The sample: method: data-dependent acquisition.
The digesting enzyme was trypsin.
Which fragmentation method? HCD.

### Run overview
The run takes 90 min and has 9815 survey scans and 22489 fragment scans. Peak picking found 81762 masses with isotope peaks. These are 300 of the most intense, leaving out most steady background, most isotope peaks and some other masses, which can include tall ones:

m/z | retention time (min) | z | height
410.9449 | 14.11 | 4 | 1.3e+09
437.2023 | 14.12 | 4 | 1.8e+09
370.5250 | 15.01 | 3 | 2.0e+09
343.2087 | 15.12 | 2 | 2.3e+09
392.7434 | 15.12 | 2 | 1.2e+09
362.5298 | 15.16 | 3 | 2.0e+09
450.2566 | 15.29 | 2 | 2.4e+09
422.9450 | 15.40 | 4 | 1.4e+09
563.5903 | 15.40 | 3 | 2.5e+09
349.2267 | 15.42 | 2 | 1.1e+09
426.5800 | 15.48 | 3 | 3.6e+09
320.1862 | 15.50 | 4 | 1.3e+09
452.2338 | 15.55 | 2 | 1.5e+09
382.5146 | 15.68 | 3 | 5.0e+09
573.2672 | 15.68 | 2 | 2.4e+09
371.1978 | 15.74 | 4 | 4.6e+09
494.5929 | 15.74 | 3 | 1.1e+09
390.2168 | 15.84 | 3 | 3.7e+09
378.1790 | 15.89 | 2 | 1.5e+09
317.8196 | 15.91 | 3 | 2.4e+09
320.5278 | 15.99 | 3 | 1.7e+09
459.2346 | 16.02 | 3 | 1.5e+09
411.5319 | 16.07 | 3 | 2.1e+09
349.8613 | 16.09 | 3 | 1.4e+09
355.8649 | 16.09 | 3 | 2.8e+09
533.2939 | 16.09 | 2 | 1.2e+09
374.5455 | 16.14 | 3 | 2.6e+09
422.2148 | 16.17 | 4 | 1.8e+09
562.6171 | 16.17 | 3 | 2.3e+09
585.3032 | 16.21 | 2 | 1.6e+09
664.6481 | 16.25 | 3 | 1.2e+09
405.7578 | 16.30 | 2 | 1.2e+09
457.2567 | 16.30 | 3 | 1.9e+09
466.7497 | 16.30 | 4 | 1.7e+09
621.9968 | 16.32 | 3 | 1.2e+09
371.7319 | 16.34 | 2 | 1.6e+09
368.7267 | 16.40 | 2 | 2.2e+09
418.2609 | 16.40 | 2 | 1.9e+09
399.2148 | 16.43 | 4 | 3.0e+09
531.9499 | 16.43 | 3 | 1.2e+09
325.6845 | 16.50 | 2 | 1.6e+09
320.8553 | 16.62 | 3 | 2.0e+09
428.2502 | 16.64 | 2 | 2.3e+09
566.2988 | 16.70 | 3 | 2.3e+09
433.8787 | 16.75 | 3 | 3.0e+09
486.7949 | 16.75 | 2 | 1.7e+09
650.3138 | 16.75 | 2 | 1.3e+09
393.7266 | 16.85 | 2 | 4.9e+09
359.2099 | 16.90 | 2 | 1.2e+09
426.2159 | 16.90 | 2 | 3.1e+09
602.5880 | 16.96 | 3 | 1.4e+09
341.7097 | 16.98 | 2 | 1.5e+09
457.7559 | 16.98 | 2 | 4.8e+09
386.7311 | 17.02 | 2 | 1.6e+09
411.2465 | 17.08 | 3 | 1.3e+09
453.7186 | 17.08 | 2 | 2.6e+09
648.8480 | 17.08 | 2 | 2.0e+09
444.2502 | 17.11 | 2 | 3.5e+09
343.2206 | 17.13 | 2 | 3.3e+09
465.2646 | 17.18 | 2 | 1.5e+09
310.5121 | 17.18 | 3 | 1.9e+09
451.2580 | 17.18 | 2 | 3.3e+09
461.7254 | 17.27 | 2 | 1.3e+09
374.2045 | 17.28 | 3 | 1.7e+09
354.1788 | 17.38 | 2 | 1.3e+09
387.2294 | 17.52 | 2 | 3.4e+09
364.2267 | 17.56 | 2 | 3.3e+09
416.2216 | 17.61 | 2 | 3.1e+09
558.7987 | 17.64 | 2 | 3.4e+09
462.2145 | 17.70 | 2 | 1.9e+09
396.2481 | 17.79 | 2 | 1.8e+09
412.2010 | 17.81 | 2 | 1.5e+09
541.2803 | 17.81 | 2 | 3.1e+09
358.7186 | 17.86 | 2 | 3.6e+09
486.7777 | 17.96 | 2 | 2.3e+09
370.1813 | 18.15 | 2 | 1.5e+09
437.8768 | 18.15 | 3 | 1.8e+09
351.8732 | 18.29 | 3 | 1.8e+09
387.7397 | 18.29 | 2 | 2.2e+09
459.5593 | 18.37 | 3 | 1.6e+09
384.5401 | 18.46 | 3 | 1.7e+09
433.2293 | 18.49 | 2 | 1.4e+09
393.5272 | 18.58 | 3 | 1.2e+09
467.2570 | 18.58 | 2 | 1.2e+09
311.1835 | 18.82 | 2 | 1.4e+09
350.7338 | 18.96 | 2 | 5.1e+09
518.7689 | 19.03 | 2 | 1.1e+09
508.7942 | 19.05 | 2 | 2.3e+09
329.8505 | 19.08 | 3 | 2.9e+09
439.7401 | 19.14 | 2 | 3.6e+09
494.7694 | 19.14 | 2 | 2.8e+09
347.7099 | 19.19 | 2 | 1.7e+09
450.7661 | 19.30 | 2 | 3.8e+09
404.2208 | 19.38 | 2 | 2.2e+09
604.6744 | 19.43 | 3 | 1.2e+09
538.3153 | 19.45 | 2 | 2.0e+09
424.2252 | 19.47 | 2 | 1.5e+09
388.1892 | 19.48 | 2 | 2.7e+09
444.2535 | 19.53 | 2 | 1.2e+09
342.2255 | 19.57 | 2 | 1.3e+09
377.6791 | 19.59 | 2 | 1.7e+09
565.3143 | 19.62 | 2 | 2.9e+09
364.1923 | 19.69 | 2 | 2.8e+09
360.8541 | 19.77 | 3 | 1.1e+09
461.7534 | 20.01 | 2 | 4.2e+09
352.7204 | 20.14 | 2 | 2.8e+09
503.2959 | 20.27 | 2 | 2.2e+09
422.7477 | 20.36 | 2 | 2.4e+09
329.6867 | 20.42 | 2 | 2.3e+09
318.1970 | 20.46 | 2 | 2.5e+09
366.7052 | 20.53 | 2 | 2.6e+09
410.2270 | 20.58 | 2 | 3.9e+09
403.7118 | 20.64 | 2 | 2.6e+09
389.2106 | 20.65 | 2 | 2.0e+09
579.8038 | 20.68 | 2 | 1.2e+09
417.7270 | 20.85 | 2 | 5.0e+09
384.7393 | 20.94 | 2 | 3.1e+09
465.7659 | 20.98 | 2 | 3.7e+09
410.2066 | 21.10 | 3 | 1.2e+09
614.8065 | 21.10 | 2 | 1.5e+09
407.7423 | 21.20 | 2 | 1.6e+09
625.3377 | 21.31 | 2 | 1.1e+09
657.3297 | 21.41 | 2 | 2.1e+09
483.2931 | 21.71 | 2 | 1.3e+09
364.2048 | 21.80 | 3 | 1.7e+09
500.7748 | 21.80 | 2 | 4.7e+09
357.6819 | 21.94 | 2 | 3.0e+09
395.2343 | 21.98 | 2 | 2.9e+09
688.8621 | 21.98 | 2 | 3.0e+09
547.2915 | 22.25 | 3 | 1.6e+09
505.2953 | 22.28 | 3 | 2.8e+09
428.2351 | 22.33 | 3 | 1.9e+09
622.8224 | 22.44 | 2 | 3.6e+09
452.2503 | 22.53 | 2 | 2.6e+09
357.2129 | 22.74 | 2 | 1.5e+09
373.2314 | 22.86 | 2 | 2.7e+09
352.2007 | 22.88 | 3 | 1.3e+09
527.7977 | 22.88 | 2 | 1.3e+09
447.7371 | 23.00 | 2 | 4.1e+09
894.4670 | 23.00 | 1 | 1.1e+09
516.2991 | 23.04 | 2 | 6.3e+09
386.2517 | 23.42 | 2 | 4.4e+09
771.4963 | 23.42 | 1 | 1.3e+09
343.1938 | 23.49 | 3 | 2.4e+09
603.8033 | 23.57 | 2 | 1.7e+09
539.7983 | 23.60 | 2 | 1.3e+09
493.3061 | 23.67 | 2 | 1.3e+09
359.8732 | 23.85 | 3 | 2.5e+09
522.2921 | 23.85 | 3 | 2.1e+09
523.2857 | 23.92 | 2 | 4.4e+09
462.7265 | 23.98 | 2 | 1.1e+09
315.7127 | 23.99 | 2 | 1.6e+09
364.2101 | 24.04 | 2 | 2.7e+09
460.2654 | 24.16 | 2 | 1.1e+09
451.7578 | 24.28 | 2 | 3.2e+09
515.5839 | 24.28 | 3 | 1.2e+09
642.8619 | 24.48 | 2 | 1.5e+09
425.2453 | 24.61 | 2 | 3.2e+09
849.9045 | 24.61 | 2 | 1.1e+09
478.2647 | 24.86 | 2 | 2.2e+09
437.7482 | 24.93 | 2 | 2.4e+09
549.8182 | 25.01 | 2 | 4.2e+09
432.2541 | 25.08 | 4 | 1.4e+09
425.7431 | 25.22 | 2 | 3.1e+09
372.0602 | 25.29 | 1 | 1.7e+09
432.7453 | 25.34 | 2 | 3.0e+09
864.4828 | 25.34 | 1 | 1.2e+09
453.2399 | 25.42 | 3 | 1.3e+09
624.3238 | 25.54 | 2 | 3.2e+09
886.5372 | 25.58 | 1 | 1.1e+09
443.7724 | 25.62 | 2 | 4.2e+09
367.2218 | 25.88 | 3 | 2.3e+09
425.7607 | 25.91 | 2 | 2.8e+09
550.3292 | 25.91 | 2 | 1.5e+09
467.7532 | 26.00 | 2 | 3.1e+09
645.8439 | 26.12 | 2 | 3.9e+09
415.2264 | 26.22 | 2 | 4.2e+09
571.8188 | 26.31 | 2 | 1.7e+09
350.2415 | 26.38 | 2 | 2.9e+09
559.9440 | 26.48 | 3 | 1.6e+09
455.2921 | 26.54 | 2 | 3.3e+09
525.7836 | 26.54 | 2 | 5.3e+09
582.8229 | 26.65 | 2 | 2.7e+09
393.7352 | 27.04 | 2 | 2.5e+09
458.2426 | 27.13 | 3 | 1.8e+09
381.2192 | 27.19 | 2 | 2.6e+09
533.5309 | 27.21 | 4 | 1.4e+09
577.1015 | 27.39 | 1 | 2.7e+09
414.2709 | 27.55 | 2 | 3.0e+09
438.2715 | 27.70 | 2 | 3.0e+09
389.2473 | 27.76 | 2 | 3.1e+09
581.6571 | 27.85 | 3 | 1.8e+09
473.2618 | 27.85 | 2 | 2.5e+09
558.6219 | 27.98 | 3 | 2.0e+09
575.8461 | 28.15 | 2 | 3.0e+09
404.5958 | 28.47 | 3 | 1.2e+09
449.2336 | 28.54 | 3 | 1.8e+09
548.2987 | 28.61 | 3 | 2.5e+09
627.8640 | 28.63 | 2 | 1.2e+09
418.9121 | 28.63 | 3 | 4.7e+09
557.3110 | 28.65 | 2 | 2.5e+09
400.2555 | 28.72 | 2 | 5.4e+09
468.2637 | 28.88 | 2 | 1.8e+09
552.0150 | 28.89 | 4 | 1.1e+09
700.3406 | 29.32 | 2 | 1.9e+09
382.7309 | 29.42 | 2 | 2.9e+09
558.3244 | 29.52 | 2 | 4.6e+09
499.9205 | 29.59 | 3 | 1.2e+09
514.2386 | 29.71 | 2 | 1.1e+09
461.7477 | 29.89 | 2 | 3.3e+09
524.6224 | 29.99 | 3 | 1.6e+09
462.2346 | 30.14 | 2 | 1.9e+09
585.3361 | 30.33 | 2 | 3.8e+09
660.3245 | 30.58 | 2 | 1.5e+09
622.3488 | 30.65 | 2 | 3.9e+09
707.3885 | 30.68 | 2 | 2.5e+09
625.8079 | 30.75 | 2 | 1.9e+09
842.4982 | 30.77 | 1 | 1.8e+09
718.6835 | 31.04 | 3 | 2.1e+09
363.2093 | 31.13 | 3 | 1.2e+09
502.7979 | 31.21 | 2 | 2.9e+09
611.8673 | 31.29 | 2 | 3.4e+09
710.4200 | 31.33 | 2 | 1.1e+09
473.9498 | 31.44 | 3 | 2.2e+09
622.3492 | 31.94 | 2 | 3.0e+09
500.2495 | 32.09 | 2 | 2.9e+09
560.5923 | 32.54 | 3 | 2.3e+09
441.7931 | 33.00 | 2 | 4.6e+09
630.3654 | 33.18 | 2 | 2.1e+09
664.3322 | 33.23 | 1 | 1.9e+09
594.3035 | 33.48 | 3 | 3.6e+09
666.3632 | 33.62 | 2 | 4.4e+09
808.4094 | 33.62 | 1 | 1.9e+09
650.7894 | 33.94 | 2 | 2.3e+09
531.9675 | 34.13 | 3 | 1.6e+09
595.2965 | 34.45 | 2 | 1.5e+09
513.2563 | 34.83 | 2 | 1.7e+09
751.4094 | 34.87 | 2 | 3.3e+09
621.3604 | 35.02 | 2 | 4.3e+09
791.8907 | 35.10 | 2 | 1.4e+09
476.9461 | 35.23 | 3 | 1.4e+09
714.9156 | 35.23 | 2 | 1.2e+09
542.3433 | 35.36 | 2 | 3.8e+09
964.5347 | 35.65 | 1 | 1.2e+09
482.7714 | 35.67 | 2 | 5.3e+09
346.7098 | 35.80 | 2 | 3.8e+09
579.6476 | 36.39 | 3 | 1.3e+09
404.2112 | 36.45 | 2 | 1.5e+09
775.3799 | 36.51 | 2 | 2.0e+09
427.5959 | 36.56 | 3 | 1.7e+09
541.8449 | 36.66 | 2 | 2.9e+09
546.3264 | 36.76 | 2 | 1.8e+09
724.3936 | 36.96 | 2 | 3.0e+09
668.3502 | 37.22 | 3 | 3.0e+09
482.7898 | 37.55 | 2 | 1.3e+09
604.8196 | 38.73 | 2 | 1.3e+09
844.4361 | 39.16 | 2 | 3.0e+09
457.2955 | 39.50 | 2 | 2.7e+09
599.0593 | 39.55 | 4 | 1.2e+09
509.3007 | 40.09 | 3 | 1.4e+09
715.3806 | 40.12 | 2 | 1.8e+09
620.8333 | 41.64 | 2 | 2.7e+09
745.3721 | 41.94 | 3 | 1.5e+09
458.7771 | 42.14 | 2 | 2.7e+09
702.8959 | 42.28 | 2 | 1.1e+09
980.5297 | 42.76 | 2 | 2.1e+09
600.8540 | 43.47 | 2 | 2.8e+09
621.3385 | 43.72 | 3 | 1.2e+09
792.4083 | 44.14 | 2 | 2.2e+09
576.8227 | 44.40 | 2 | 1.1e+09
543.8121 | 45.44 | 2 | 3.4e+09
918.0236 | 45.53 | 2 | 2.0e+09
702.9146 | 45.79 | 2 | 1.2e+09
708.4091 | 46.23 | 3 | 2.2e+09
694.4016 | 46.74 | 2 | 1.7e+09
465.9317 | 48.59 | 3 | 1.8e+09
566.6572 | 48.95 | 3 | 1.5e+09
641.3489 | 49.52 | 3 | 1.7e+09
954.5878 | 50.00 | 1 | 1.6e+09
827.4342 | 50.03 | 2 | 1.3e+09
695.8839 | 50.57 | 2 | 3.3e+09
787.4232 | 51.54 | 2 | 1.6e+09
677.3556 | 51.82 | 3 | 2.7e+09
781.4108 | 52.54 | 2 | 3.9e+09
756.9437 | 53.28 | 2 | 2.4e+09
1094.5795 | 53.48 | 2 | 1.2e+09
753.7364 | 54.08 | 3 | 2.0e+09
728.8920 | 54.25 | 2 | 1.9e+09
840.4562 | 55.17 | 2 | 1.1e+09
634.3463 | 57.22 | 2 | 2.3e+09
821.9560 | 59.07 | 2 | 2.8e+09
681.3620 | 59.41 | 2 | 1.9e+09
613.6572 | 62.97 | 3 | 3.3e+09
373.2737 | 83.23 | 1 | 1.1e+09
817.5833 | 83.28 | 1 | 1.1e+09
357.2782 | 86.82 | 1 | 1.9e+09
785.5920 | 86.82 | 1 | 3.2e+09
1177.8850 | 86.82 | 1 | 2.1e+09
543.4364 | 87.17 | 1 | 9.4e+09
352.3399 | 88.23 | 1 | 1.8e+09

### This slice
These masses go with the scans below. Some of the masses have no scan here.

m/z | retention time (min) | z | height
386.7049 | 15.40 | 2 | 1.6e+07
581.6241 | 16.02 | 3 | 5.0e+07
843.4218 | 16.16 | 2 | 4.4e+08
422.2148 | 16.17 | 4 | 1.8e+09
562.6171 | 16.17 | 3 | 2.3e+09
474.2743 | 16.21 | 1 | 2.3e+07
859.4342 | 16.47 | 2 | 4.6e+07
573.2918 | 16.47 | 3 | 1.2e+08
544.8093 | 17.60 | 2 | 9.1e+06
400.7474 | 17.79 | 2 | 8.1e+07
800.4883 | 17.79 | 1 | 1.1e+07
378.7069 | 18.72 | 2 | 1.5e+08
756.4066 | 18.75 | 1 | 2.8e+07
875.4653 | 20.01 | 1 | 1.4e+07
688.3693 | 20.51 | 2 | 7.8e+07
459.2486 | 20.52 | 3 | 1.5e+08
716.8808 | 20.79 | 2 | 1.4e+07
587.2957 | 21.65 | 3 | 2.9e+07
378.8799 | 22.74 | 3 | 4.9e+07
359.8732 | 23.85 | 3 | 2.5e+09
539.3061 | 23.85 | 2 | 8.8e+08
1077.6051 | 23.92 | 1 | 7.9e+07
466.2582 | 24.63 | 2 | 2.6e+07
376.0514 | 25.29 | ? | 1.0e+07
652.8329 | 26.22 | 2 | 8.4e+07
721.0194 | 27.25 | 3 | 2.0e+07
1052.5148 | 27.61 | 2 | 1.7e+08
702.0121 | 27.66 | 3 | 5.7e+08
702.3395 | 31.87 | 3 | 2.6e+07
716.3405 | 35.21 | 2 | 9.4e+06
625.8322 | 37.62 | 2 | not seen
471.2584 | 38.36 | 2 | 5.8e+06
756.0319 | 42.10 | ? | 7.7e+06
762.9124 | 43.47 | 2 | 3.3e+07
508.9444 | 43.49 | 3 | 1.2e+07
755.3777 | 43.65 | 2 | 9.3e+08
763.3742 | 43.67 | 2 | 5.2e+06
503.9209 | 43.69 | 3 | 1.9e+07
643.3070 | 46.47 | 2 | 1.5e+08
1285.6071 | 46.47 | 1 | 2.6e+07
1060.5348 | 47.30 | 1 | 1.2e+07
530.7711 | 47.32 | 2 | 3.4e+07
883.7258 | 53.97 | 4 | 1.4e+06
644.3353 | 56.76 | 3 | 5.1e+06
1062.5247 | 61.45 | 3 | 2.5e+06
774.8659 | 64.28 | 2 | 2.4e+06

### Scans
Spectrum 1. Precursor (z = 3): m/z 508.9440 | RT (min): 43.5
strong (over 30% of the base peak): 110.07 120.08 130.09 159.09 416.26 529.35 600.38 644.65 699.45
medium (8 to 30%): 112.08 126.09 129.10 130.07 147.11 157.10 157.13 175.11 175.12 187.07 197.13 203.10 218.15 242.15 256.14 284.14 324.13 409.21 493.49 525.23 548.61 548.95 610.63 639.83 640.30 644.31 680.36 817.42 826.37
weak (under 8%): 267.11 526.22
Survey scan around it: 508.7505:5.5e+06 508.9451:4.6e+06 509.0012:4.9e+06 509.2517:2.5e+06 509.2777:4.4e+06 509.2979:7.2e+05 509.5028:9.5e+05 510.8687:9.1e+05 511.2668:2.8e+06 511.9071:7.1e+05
ID: QLGEDPWVAIAK[+42.0106]R (0.90)
Ion assignments:
175.12 y1
416.26 y3
529.35 y4
600.38 y5
699.45 y6
242.15 b2
826.37 b7
525.23 b5-H2O
126.09 imm(K(ac)-NH3)
159.09 imm(W)

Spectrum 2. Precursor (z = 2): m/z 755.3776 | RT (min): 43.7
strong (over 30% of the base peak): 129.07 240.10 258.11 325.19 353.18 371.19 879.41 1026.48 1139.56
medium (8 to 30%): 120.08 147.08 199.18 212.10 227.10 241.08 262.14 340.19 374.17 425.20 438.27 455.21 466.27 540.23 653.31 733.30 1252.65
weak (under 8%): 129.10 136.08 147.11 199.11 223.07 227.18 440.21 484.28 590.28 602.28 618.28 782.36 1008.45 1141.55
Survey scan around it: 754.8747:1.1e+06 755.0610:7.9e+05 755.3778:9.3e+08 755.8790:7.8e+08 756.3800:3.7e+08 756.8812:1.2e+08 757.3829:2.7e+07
ID: EQIIFPEIDYDK (0.99)
Ion assignments:
147.11 y1
262.14 y2
425.20 y3
540.23 y4
653.31 y5
782.36 y6
879.41 y7
440.21 y7++
1026.48 y8
1139.56 y9
1252.65 y10
258.11 b2
371.19 b3
484.28 b4
129.10 y1-H2O
240.10 b2-H2O
241.08 b2-NH3
353.18 b3-H2O
466.27 b4-H2O
199.11 internal PE-CO
199.18 internal II-CO
227.10 internal PE
227.18 internal II
340.19 internal PEI
374.17 internal FPE
455.21 internal PEID
618.28 internal PEIDY
733.30 internal PEIDYD
120.08 imm(F)
136.08 imm(Y)

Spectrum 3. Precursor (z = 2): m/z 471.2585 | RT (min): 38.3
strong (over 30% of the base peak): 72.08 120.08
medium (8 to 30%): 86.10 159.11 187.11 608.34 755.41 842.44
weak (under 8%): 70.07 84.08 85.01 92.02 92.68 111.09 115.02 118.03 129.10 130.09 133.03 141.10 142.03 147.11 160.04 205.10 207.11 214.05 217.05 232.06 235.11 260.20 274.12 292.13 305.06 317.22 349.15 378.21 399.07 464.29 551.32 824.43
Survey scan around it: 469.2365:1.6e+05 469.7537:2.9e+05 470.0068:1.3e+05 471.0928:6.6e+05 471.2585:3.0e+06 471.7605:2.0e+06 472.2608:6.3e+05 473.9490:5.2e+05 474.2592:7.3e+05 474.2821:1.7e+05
ID: VSFGSFGLK (0.99)
Ion assignments:
147.11 y1
260.20 y2
317.22 y3
464.29 y4
551.32 y5
608.34 y6
755.41 y7
378.21 y7++
842.44 y8
187.11 b2
129.10 y1-H2O
130.09 y1-NH3
824.43 y8-H2O
159.11 a2
205.10 internal FG
207.11 internal SF-CO
235.11 internal SF
274.12 internal SFG-H2O
292.13 internal SFG
349.15 internal GSFG
72.08 imm(V)
84.08 imm(K-NH3)
86.10 imm(L/I)
120.08 imm(F)

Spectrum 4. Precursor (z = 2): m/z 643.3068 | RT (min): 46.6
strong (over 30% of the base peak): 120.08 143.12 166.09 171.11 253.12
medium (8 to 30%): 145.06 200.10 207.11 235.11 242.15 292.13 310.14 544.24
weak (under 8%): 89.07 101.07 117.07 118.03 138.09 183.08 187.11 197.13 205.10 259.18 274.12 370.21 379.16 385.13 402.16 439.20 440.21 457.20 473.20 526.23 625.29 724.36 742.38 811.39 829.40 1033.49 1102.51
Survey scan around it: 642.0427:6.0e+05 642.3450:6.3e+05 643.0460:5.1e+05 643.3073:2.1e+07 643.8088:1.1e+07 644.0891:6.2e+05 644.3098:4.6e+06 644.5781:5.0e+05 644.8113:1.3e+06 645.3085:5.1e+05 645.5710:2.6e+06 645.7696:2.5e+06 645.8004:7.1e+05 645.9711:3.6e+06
ID: GLAQGTDVSFGSF (0.99)
Ion assignments:
166.09 y1
253.12 y2
310.14 y3
457.20 y4
544.24 y5
171.11 b2
242.15 b3
370.21 b4
742.38 b8
829.40 b9
1033.49 b11
235.11 y2-H2O
292.13 y3-H2O
439.20 y4-H2O
526.23 y5-H2O
625.29 b7-H2O
724.36 b8-H2O
811.39 b9-H2O
1102.51 b12-H2O
143.12 a2
117.07 internal GS-CO
145.06 internal GS
187.11 internal VS
200.10 internal AQ
205.10 internal FG
379.16 internal SFGS
402.16 internal QGTD
101.07 imm(Q)
120.08 imm(F)

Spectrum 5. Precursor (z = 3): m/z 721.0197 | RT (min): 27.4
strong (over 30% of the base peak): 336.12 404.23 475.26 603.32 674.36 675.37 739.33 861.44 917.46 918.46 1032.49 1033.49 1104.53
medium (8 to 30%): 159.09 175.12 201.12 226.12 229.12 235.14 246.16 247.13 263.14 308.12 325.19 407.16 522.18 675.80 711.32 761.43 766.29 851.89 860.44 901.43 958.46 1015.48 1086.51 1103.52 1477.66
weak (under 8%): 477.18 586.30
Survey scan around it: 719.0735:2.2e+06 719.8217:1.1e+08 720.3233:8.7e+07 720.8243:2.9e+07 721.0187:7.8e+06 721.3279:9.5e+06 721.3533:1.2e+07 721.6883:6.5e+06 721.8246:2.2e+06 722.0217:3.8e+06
ID: VYAGNEH[+57.0215]NHAAQQPQVLDI (0.15); else VYAGNEHNH[+57.0215]AAQQPQVLDI (0.15); else VYAGNE[+57.0215]HNHAAQQPQVLDI (0.05)
Positional isomers that this scan does not fully resolve.
Ion assignments (top candidate):
247.13 y2
263.14 b2
1477.66 b13
739.33 b13++
851.89 b15++
901.43 b16++
1015.48 b18++
229.12 y2-H2O
235.14 a2

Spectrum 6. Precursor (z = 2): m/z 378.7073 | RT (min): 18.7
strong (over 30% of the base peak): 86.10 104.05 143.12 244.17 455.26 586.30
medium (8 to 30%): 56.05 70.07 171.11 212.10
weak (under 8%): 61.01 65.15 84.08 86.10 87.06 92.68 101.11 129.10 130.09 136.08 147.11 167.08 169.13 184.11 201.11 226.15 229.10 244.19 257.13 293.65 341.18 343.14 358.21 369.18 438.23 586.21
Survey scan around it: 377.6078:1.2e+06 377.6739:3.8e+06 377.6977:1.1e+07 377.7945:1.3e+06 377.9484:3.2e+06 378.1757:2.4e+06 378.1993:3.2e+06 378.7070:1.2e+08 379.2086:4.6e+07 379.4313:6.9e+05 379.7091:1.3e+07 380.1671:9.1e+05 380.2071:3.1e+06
ID: GLMPNPK (0.99)
Ion assignments:
147.11 y1
244.17 y2
358.21 y3
455.26 y4
586.30 y5
293.65 y5++
171.11 b2
129.10 y1-H2O
130.09 y1-NH3
226.15 y2-H2O
341.18 y3-NH3
438.23 y4-NH3
143.12 a2
184.11 internal PN-CO
201.11 internal MP-CO
212.10 internal PN
229.10 internal MP
343.14 internal MPN
70.07 imm(P)
84.08 imm(K-NH3)
86.10 imm(L/I)
87.06 imm(N)
101.11 imm(K)
104.05 imm(M)

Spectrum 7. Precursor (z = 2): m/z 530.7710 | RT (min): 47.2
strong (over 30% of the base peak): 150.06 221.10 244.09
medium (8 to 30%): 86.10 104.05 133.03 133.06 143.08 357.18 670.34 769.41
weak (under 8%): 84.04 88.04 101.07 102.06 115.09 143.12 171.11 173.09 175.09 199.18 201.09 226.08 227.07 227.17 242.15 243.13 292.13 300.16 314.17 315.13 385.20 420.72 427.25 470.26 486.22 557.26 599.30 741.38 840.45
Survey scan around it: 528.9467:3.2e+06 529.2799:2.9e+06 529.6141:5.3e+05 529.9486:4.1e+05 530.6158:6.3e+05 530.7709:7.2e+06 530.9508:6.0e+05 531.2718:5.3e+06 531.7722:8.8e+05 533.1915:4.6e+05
ID: DQIIEAVAAM (0.99)
Ion assignments:
150.06 y1
221.10 y2
292.13 y3
244.09 b2
357.18 b3
470.26 b4
599.30 b5
670.34 b6
769.41 b7
840.45 b8
226.08 b2-H2O
227.07 b2-NH3
88.04 a1
115.09 internal AA-CO
143.08 internal AA
143.12 internal AV-CO
171.11 internal AV
173.09 internal EA-CO
199.18 internal II-CO
201.09 internal EA
227.17 internal II
242.15 internal QI
243.13 internal IE
300.16 internal EAV
314.17 internal IEA
427.25 internal IIEA
84.04 imm(E-H2O)
86.10 imm(L/I)
101.07 imm(Q)
102.06 imm(E)
104.05 imm(M)

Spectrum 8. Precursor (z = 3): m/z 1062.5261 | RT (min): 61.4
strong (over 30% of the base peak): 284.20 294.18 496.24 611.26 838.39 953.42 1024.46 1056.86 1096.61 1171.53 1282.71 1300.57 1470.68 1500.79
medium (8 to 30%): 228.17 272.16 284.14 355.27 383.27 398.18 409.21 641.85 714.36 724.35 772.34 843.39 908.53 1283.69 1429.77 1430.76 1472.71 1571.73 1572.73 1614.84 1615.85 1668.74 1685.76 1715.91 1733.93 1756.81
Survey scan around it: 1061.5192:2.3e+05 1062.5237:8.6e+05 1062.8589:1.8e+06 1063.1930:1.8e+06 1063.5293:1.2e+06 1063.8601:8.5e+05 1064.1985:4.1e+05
ID: LGIVKPWNSTWFANTK[+42.0106]EFADNLDSDFK (0.90)
Ion assignments:
294.18 y2
409.21 y3
496.24 y4
611.26 y5
724.35 y6
838.39 y7
953.42 y8
1024.46 y9
1171.53 y10
1300.57 y11
1470.68 y12
1571.73 y13
1685.76 y14
843.39 y14++
1756.81 y15
284.20 b3
383.27 b4
908.53 b8
1096.61 b10
1282.71 b11
641.85 b11++
1429.77 b12
1500.79 b13
1614.84 b14
1715.91 b15
1668.74 y14-NH3
355.27 a4
1056.86 p-NH3+++
228.17 internal VK
272.16 internal TK[+42.0106]
284.14 internal PW
398.18 internal PWN
772.34 internal PWNSTW
1430.76 b12 iso1
1572.73 y13 iso1
1615.85 b14 iso1

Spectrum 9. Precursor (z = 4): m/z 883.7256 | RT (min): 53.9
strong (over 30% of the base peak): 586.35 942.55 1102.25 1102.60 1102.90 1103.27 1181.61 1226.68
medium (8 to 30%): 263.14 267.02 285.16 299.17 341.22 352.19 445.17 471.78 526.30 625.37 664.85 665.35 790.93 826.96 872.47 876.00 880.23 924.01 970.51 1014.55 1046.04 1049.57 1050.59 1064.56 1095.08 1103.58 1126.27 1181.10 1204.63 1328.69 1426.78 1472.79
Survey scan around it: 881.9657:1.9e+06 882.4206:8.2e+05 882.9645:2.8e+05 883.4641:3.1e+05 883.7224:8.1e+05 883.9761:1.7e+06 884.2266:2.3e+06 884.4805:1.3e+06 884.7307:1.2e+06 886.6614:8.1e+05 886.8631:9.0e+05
ID: [+57.0215]-VAIANVLKEEGFIEDFKVEGDTKPELELTLK (0.30)
Ion assignments:
942.55 y8
471.78 y8++
586.35 y10++
1472.79 y13
924.01 y16++
1046.04 y18++
1102.60 y19++
1204.63 y21++
1064.56 y28+++
1102.25 y29+++
341.22 b3
526.30 b5
625.37 b6
664.85 b12++
1095.08 b19++
1181.10 b21++
285.16 internal ANV
299.17 internal IAN
665.35 b12++ iso1
1181.61 b21++ iso1

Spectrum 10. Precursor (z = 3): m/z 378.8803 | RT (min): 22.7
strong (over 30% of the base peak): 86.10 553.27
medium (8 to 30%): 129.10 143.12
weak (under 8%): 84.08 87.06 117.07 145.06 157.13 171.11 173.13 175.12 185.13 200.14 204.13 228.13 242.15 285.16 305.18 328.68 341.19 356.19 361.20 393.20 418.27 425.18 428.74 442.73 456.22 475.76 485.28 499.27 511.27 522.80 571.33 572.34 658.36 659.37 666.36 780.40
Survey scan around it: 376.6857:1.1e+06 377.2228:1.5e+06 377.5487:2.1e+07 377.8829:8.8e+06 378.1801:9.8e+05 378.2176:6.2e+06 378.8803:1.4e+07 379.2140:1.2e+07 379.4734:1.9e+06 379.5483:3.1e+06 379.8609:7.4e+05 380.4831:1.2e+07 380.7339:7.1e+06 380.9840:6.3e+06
ID: IAGINIPDH[+57.0215]K (0.70); else IAGINIPDHK[+57.0215] (0.05)
Positional isomers that this scan does not fully resolve.
Ion assignments (top candidate):
341.19 y2
456.22 y3
553.27 y4
666.36 y5
780.40 y6
475.76 y8++
511.27 y9++
185.13 b2
242.15 b3
129.10 y1-H2O
157.13 a2
143.12 internal GI-CO
171.11 internal GI
200.14 internal IN-CO
228.13 internal IN
285.16 internal GIN
356.19 internal AGIN
84.08 imm(K-NH3)
86.10 imm(L/I)
87.06 imm(N)

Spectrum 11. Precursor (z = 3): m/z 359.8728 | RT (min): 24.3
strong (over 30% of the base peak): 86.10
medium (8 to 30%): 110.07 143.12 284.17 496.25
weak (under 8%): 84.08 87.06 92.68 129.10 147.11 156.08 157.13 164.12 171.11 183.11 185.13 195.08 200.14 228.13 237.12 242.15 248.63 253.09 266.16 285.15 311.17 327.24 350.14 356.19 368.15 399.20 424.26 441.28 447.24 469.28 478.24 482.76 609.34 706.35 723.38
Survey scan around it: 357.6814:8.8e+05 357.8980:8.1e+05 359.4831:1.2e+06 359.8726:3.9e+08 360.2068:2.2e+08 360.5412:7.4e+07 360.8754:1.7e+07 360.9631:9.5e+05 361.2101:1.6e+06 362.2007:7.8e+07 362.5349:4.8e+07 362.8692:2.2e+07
ID: IAGINIPDHK (0.99)
Ion assignments:
147.11 y1
284.17 y2
399.20 y3
496.25 y4
248.63 y4++
609.34 y5
723.38 y6
447.24 y8++
482.76 y9++
185.13 b2
242.15 b3
469.28 b5
129.10 y1-H2O
266.16 y2-H2O
478.24 y4-H2O
706.35 y6-NH3
157.13 a2
441.28 a5
143.12 internal GI-CO
171.11 internal GI
200.14 internal IN-CO
228.13 internal IN
253.09 internal DH
350.14 internal PDH
356.19 internal AGIN
84.08 imm(K-NH3)
86.10 imm(L/I)
87.06 imm(N)
110.07 imm(H)

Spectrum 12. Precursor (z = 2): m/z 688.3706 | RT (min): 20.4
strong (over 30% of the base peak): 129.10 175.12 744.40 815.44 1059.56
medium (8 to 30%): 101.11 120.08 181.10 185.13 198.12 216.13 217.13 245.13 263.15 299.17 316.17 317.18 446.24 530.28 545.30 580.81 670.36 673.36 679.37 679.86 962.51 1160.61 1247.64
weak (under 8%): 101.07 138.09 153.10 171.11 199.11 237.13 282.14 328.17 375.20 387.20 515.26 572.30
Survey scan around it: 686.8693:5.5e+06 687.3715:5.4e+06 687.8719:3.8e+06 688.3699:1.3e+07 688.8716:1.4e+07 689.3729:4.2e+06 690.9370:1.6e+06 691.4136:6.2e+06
ID: KSTPFAAQVAAER (0.99)
Ion assignments:
175.12 y1
375.20 y3
446.24 y4
545.30 y5
673.36 y6
744.40 y7
815.44 y8
962.51 y9
1059.56 y10
530.28 y10++
1160.61 y11
580.81 y11++
1247.64 y12
216.13 b2
317.18 b3
198.12 b2-H2O
199.11 b2-NH3
299.17 b3-H2O
101.11 a1
679.37 p-H2O++
171.11 internal VA
217.13 internal PF-CO
245.13 internal PF
316.17 internal PFA
387.20 internal PFAA
515.26 internal PFAAQ
101.07 imm(Q)
120.08 imm(F)
679.86 p-H2O++ iso1

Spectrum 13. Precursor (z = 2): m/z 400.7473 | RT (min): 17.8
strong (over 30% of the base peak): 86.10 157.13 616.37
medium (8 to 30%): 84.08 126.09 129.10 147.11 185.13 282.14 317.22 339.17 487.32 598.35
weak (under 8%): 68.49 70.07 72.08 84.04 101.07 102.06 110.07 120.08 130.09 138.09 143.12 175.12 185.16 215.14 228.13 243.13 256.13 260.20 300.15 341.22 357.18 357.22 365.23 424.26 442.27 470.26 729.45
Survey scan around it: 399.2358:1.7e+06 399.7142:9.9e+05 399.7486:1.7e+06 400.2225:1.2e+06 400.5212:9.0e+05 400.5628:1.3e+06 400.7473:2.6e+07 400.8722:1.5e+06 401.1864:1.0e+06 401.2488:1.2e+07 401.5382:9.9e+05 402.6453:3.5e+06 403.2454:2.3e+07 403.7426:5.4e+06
ID: ALEK[+42.0106]GIK (0.90)
Ion assignments:
147.11 y1
260.20 y2
317.22 y3
487.32 y4
616.37 y5
729.45 y6
365.23 y6++
185.13 b2
129.10 y1-H2O
130.09 y1-NH3
598.35 y5-H2O
157.13 a2
215.14 internal LE-CO
228.13 internal K[+42.0106]G
243.13 internal LE
282.14 internal EK[+42.0106]-H2O
300.15 internal EK[+42.0106]
339.17 internal EK[+42.0106]G-H2O
341.22 internal K[+42.0106]GI
357.18 internal EK[+42.0106]G
470.26 internal LEK[+42.0106]G
84.04 imm(E-H2O)
84.08 imm(K-NH3)
86.10 imm(L/I)
102.06 imm(E)
126.09 imm(K(ac)-NH3)
143.12 imm(K(ac))

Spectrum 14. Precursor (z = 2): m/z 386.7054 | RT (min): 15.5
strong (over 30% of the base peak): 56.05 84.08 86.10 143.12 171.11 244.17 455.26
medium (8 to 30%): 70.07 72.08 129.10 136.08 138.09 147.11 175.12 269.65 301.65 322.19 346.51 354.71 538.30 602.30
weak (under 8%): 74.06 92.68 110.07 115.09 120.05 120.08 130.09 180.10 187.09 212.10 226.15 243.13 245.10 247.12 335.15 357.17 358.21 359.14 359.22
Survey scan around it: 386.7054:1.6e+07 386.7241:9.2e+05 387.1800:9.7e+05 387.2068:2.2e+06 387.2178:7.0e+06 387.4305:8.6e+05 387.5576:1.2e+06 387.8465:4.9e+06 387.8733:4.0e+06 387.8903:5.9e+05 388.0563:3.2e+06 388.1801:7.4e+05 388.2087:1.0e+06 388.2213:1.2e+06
Compared with scan 6, the neutral mass is about 16.00 Da heavier. Shared peaks include scan 6's b2, y1, y2, y3 and y4. Shifted by that mass, divided by the ion's charge: that scan's y5 to 602.30, y5++ to 301.65.
ID: GLM[+15.9949]PNPK (0.99)
Ion assignments:
147.11 y1
244.17 y2
358.21 y3
455.26 y4
602.30 y5
301.65 y5++
171.11 b2
129.10 y1-H2O
130.09 y1-NH3
226.15 y2-H2O
538.30 y5-CH4SO
269.65 y5-CH4SO++
143.12 a2
354.71 p-CH4SO++
212.10 internal PN
245.10 internal M[+15.9949]P
359.14 internal M[+15.9949]PN
70.07 imm(P)
84.08 imm(K-NH3)
86.10 imm(L/I)

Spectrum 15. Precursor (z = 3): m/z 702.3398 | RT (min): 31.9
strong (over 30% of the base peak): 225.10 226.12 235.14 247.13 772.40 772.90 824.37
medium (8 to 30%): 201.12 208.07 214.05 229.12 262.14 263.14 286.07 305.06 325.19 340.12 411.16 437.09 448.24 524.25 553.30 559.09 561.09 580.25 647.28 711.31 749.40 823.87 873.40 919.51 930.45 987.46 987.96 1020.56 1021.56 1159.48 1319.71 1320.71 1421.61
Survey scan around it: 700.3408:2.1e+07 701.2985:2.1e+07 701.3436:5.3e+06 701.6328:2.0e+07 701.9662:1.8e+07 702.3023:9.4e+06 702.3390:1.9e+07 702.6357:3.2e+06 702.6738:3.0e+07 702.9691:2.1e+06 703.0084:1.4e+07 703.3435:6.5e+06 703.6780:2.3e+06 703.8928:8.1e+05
ID: VYAGN[+0.9840]EHNHAAQQPQVLDI (0.30); else VYAGNEHN[+0.9840]HAAQQPQVLDI (0.30); else VYAGNEHNHAAQ[+0.9840]QPQVLDI (0.20)
Positional isomers that this scan does not fully resolve.
Ion assignments (top candidate):
247.13 y2
263.14 b2
647.28 b12++
1421.61 b13
711.31 b13++
823.87 b15++
873.40 b16++
987.46 b18++
229.12 y2-H2O
235.14 a2
325.19 internal PQV
553.30 internal PQVLD
824.37 b15++ iso1
987.96 b18++ iso1

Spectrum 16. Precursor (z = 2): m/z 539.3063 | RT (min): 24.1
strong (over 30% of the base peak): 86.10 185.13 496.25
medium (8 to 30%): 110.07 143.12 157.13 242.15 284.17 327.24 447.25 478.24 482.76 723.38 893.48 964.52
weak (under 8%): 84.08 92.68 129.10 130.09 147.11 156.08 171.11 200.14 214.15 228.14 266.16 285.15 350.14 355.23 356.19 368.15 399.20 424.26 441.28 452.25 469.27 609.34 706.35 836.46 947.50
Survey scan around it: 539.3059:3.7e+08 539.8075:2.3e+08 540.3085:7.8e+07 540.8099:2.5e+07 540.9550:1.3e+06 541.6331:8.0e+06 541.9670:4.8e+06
The same neutral mass as scan 11, at another charge and at about the same time. Shared peaks include scan 11's y1, y2, y3, y4, y5, y6, y8++ and y9++.
ID: IAGINIPDHK (0.99)
Ion assignments:
147.11 y1
284.17 y2
399.20 y3
496.25 y4
609.34 y5
723.38 y6
836.46 y7
893.48 y8
447.25 y8++
964.52 y9
482.76 y9++
185.13 b2
242.15 b3
355.23 b4
469.27 b5
129.10 y1-H2O
130.09 y1-NH3
266.16 y2-H2O
478.24 y4-H2O
706.35 y6-NH3
452.25 b5-NH3
157.13 a2
214.15 a3
327.24 a4
441.28 a5
143.12 internal GI-CO
171.11 internal GI
200.14 internal IN-CO
228.14 internal IN
285.15 internal GIN
350.14 internal PDH
356.19 internal AGIN
84.08 imm(K-NH3)
86.10 imm(L/I)
110.07 imm(H)

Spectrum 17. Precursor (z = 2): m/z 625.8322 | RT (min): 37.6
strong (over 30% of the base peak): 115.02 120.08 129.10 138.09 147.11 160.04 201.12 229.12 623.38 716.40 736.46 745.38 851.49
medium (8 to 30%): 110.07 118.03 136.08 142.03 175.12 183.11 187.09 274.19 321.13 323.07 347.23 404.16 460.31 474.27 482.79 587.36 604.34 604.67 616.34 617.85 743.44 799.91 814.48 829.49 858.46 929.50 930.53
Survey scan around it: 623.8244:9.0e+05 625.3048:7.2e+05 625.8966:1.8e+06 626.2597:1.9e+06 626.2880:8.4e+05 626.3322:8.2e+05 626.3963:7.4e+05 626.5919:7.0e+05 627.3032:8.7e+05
ID: [+42.0106]-MFTINAEVRK (0.90)
Ion assignments:
147.11 y1
716.40 y6
829.49 y7
321.13 b2
129.10 y1-H2O
404.16 b3-H2O
120.08 imm(F)

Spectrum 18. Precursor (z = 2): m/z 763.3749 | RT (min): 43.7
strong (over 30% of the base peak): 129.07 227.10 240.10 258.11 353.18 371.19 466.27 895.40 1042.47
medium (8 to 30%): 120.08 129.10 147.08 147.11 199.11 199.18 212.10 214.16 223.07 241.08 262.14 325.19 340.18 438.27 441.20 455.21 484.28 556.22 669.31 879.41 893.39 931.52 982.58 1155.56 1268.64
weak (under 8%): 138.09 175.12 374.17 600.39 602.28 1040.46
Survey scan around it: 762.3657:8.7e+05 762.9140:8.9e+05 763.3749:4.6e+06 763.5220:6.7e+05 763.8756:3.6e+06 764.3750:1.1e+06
ID: no confident match

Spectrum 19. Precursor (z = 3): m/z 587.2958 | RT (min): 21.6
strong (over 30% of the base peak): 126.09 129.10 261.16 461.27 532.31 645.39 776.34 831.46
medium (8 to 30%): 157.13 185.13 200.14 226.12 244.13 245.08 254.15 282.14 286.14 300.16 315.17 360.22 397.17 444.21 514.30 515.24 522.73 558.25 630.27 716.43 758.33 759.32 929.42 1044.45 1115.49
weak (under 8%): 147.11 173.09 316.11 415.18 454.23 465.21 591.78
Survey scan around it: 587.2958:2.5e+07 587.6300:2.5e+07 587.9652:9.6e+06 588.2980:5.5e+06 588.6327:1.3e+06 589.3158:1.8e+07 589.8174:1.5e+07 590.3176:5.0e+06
ID: AKDEADEK[+42.0106]DAIATVNK (0.90)
Ion assignments:
147.11 y1
261.16 y2
360.22 y3
461.27 y4
532.31 y5
645.39 y6
716.43 y7
831.46 y8
200.14 b2
315.17 b3
444.21 b4
515.24 b5
630.27 b6
759.32 b7
929.42 b8
465.21 b8++
1044.45 b9
522.73 b9++
1115.49 b10
558.25 b10++
129.10 y1-H2O
244.13 y2-NH3
514.30 y5-H2O
157.13 internal AI-CO
173.09 internal AT
185.13 internal AI
245.08 internal DE
282.14 internal EK[+42.0106]-H2O
286.14 internal K[+42.0106]D
300.16 internal EK[+42.0106]
316.11 internal DEA
397.17 internal DEK[+42.0106]-H2O
415.18 internal DEK[+42.0106]
126.09 imm(K(ac)-NH3)

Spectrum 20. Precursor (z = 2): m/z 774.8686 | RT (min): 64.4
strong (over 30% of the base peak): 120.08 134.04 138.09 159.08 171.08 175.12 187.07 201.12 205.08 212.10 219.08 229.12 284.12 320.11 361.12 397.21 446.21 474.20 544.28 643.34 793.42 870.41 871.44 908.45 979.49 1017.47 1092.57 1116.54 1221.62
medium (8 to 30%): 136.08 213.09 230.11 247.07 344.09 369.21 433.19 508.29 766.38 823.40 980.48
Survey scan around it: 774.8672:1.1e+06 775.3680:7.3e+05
ID: DMGGLPDALFVIDAD (0.99)
Ion assignments:
134.04 y1
205.08 y2
320.11 y3
433.19 y4
247.07 b2
361.12 b4
474.20 b5
870.41 b9
1017.47 b10
1116.54 b11
187.07 y2-H2O
219.08 a2
446.21 a5
284.12 internal PDA
397.21 internal LPDA
544.28 internal PDALF
643.34 internal PDALFV
120.08 imm(F)

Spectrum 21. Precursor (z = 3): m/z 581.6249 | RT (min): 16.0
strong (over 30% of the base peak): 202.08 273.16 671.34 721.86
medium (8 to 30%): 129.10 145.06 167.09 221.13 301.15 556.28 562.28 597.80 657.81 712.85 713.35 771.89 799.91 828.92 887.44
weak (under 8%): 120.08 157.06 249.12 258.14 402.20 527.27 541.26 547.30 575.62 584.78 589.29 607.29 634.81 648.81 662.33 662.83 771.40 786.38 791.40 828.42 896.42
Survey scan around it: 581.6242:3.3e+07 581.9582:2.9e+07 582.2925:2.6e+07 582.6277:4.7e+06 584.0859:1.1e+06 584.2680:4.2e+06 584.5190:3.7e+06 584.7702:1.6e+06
ID: SGGVTFAARPQDH[+57.0215]SQK (0.70)
Ion assignments:
556.28 y4
896.42 y7
562.28 y9++
597.80 y10++
671.34 y11++
721.86 y12++
771.40 y13++
799.91 y14++
828.42 y15++
145.06 b2
202.08 b3
301.15 b4
402.20 b5
129.10 y1-H2O
258.14 y2-NH3
589.29 y10-NH3++
662.33 y11-H2O++
662.83 y11-NH3++
712.85 y12-H2O++
713.35 y12-NH3++
273.16 a4
575.62 p-H2O+++
221.13 internal TF-CO
249.12 internal TF
120.08 imm(F)
771.89 y13++ iso1
828.92 y15++ iso1

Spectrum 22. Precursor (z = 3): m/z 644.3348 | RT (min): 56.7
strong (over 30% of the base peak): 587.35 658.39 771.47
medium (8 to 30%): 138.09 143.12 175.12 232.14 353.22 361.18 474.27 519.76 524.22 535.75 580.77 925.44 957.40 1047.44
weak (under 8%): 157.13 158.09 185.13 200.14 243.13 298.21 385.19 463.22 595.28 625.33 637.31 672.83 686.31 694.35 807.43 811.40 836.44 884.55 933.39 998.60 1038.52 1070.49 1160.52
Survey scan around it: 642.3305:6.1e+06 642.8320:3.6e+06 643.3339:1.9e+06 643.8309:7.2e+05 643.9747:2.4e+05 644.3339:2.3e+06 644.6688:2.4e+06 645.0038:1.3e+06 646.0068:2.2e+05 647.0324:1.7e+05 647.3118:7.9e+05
ID: RSC[+57.0215]QSALYH[+57.0215]IAEALVR (0.20); else [+57.0215]-RSC[+57.0215]QSALYHIAEALVR (0.15)
Positional isomers that this scan does not fully resolve.
Ion assignments (top candidate):
175.12 y1
587.35 y5
658.39 y6
771.47 y7
1160.52 b9
580.77 b9++
637.31 b10++
672.83 b11++
158.09 y1-NH3
157.13 internal AL-CO
185.13 internal AL

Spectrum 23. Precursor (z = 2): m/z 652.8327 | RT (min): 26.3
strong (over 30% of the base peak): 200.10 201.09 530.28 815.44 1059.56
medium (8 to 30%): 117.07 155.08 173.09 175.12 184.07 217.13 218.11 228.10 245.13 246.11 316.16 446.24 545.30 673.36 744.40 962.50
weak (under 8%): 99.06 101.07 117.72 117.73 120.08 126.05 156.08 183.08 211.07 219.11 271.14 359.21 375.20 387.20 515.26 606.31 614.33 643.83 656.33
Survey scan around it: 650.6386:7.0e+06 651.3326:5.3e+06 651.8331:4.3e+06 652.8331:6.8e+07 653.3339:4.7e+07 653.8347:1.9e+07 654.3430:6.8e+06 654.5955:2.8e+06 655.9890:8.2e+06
Against scan 12, this peptide measures about 71.08 Da lighter. Recurring here: that scan's y4, y5, y6, y7, y8, y9, y10 and y10++. Moved by the same mass: scan 12's b3 to 246.11 (b2 here).
ID: [+57.0215]-STPFAAQVAAER (0.70)
Ion assignments:
175.12 y1
375.20 y3
446.24 y4
545.30 y5
673.36 y6
744.40 y7
815.44 y8
962.50 y9
1059.56 y10
530.28 y10++
246.11 b2
656.33 y6-NH3
228.10 b2-H2O
117.07 a1
218.11 a2
643.83 p-H2O++
173.09 internal AE-CO
183.08 internal AE-H2O
200.10 internal AQ
201.09 internal AE
217.13 internal PF-CO
219.11 internal FA
245.13 internal PF
271.14 internal AAQ
316.16 internal PFA
387.20 internal PFAA
515.26 internal PFAAQ
614.33 internal PFAAQV
101.07 imm(Q)
120.08 imm(F)

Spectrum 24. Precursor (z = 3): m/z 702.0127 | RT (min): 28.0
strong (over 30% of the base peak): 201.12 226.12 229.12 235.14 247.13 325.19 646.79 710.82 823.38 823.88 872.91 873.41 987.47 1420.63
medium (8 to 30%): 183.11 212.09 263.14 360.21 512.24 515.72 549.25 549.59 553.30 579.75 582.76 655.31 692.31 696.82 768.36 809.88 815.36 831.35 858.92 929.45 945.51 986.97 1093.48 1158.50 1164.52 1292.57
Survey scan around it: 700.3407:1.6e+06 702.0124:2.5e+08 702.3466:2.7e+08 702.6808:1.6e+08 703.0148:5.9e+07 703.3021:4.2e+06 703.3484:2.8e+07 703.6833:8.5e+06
ID: VYAGNEHNHAAQQPQVLDI (0.99)
Ion assignments:
247.13 y2
360.21 y3
263.14 b2
1093.48 b10
1164.52 b11
582.76 b11++
1292.57 b12
646.79 b12++
1420.63 b13
710.82 b13++
823.38 b15++
872.91 b16++
929.45 b17++
986.97 b18++
229.12 y2-H2O
235.14 a2
226.12 internal QP
325.19 internal PQV
553.30 internal PQVLD
823.88 b15++ iso1
873.41 b16++ iso1
987.47 b18++ iso1

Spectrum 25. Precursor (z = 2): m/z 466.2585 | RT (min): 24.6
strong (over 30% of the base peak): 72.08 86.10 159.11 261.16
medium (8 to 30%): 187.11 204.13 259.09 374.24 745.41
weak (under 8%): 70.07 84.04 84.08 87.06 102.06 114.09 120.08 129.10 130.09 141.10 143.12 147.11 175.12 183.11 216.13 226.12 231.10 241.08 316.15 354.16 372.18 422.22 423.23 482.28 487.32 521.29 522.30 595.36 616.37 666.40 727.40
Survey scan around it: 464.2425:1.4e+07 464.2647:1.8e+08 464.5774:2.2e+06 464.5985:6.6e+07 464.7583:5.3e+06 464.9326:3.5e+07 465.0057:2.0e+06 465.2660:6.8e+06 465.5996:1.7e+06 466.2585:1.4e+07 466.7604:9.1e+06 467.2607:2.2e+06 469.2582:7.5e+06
ID: not identified

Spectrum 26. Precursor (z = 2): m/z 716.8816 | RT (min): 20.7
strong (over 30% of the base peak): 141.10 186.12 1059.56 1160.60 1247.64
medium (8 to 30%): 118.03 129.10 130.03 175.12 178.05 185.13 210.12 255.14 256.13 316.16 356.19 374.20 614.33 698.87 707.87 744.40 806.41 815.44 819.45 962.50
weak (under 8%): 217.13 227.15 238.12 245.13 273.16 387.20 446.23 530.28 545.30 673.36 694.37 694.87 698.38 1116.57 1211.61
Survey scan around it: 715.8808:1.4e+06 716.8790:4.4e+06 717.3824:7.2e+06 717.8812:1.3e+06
Relative to scan 12, this peptide measures about 57.02 Da heavier. Shared peaks include scan 12's y6, y7, y8, y9, y10, y10++, y11 and y12. Moved by the same mass: that scan's b2 to 273.16, b3 to 374.20.
ID: [+57.0215]-KSTPFAAQVAAER (0.70); else K[+57.0215]STPFAAQVAAER (0.20)
Positional isomers that this scan does not fully resolve.
Ion assignments (top candidate):
175.12 y1
446.23 y4
545.30 y5
673.36 y6
744.40 y7
815.44 y8
962.50 y9
1059.56 y10
530.28 y10++
1160.60 y11
1247.64 y12
186.12 b1
273.16 b2
374.20 b3
255.14 b2-H2O
256.13 b2-NH3
356.19 b3-H2O
707.87 p-H2O++
217.13 internal PF-CO
245.13 internal PF
316.16 internal PFA
387.20 internal PFAA
614.33 internal PFAAQV

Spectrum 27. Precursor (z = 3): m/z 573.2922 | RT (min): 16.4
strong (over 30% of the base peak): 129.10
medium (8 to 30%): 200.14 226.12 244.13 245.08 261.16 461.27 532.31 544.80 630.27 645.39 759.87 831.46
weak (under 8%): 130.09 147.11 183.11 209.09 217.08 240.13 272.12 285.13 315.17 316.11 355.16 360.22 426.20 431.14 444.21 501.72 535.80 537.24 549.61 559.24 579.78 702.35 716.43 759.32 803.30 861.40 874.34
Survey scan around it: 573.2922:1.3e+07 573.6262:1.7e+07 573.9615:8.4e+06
Relative to scan 19, the neutral mass is about 42.01 Da lighter. Shared peaks include scan 19's y1, y2, y3, y4, y5, y6, y7 and y8. Shifted by that mass, divided by the ion's charge: that scan's b9++ to 501.72, b10++ to 537.24.
ID: AKDEADEKDAIATVNK (0.99)
Ion assignments:
147.11 y1
261.16 y2
360.22 y3
461.27 y4
532.31 y5
645.39 y6
716.43 y7
831.46 y8
544.80 y10++
702.35 y13++
759.87 y14++
549.61 y15+++
200.14 b2
315.17 b3
444.21 b4
630.27 b6
759.32 b7
501.72 b9++
537.24 b10++
129.10 y1-H2O
130.09 y1-NH3
244.13 y2-NH3
535.80 y10-H2O++
183.11 b2-NH3
426.20 b4-H2O
217.08 internal DE-CO
245.08 internal DE
316.11 internal DEA
431.14 internal DEAD

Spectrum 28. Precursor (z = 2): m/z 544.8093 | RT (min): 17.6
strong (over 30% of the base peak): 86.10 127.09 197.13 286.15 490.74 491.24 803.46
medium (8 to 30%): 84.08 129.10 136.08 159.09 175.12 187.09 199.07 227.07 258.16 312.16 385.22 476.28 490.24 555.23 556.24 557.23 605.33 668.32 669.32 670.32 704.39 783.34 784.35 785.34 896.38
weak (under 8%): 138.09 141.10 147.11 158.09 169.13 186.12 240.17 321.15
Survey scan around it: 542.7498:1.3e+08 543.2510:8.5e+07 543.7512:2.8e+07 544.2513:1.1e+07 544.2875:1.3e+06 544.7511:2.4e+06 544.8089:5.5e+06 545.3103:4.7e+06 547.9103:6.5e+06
ID: VWVVEGSK[+57.0215]K (0.70)
Ion assignments:
147.11 y1
476.28 y4
605.33 y5
704.39 y6
803.46 y7
286.15 b2
385.22 b3
129.10 y1-H2O
258.16 a2
84.08 imm(K-NH3)
159.09 imm(W)

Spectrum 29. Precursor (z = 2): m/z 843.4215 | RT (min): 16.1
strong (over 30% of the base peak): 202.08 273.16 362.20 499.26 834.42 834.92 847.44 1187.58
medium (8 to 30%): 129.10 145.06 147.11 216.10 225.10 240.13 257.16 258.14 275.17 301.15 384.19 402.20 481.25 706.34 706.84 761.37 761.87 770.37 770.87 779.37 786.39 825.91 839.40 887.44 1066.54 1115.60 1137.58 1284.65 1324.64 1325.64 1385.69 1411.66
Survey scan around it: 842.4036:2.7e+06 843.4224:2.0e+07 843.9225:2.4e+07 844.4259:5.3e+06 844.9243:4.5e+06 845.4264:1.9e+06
ID: SGGVTFAARPQDHSQK (0.99)
Ion assignments:
147.11 y1
275.17 y2
362.20 y3
499.26 y4
839.40 y7
1066.54 y9
1137.58 y10
1284.65 y11
1385.69 y12
145.06 b2
202.08 b3
301.15 b4
402.20 b5
847.44 b9
1187.58 b12
1324.64 b13
1411.66 b14
706.34 b14++
770.37 b15++
129.10 y1-H2O
257.16 y2-H2O
258.14 y2-NH3
481.25 y4-H2O
384.19 b5-H2O
761.37 b15-H2O++
273.16 a4
834.42 p-H2O++
216.10 internal SQ
225.10 internal HS
706.84 b14++ iso1
761.87 b15-H2O++ iso1
770.87 b15++ iso1
834.92 p-H2O++ iso1
1325.64 b13 iso1

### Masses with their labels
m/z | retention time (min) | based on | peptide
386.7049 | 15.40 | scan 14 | GLM[+15.9949]PNPK
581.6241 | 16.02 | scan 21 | SGGVTFAARPQDH[+57.0215]SQK (uncertain)
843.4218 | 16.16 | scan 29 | SGGVTFAARPQDHSQK
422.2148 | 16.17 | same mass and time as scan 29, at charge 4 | SGGVTFAARPQDHSQK
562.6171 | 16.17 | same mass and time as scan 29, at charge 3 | SGGVTFAARPQDHSQK
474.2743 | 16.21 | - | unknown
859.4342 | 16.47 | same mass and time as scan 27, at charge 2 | AKDEADEKDAIATVNK
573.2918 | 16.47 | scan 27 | AKDEADEKDAIATVNK
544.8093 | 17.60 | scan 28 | VWVVEGSK[+57.0215]K (uncertain)
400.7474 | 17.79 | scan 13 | ALEK[+42.0106]GIK
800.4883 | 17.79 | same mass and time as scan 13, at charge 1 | ALEK[+42.0106]GIK
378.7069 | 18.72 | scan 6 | GLMPNPK
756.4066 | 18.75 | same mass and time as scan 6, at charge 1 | GLMPNPK
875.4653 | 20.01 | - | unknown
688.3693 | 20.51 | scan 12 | KSTPFAAQVAAER
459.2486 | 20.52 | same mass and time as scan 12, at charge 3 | KSTPFAAQVAAER
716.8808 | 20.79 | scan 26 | [+57.0215]-KSTPFAAQVAAER (site uncertain)
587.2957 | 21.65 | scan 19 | AKDEADEK[+42.0106]DAIATVNK
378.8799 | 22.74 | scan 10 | IAGINIPDH[+57.0215]K (uncertain)
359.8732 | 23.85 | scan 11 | IAGINIPDHK
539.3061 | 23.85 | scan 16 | IAGINIPDHK
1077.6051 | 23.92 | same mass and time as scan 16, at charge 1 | IAGINIPDHK
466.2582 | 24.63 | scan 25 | unknown
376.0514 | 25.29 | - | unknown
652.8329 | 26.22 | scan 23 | [+57.0215]-STPFAAQVAAER (uncertain)
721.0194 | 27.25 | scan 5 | VYAGNEH[+57.0215]NHAAQQPQVLDI (only a guess)
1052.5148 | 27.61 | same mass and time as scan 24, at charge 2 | VYAGNEHNHAAQQPQVLDI
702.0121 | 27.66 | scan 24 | VYAGNEHNHAAQQPQVLDI
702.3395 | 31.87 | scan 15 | VYAGN[+0.9840]EHNHAAQQPQVLDI (site uncertain)
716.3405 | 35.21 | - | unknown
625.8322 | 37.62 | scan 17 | [+42.0106]-MFTINAEVRK
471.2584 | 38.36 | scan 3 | VSFGSFGLK
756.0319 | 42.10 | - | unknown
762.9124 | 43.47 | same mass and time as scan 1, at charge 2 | QLGEDPWVAIAK[+42.0106]R
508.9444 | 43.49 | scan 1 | QLGEDPWVAIAK[+42.0106]R
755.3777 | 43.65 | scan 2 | EQIIFPEIDYDK
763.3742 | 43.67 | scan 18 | unknown
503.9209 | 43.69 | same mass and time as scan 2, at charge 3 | EQIIFPEIDYDK
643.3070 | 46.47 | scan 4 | GLAQGTDVSFGSF
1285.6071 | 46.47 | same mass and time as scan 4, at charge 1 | GLAQGTDVSFGSF
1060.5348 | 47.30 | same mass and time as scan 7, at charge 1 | DQIIEAVAAM
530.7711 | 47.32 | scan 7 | DQIIEAVAAM
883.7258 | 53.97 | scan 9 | [+57.0215]-VAIANVLKEEGFIEDFKVEGDTKPELELTLK (only a guess)
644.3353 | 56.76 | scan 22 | RSC[+57.0215]QSALYH[+57.0215]IAEALVR (only a guess)
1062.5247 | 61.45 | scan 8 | LGIVKPWNSTWFANTK[+42.0106]EFADNLDSDFK
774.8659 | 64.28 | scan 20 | DMGGLPDALFVIDAD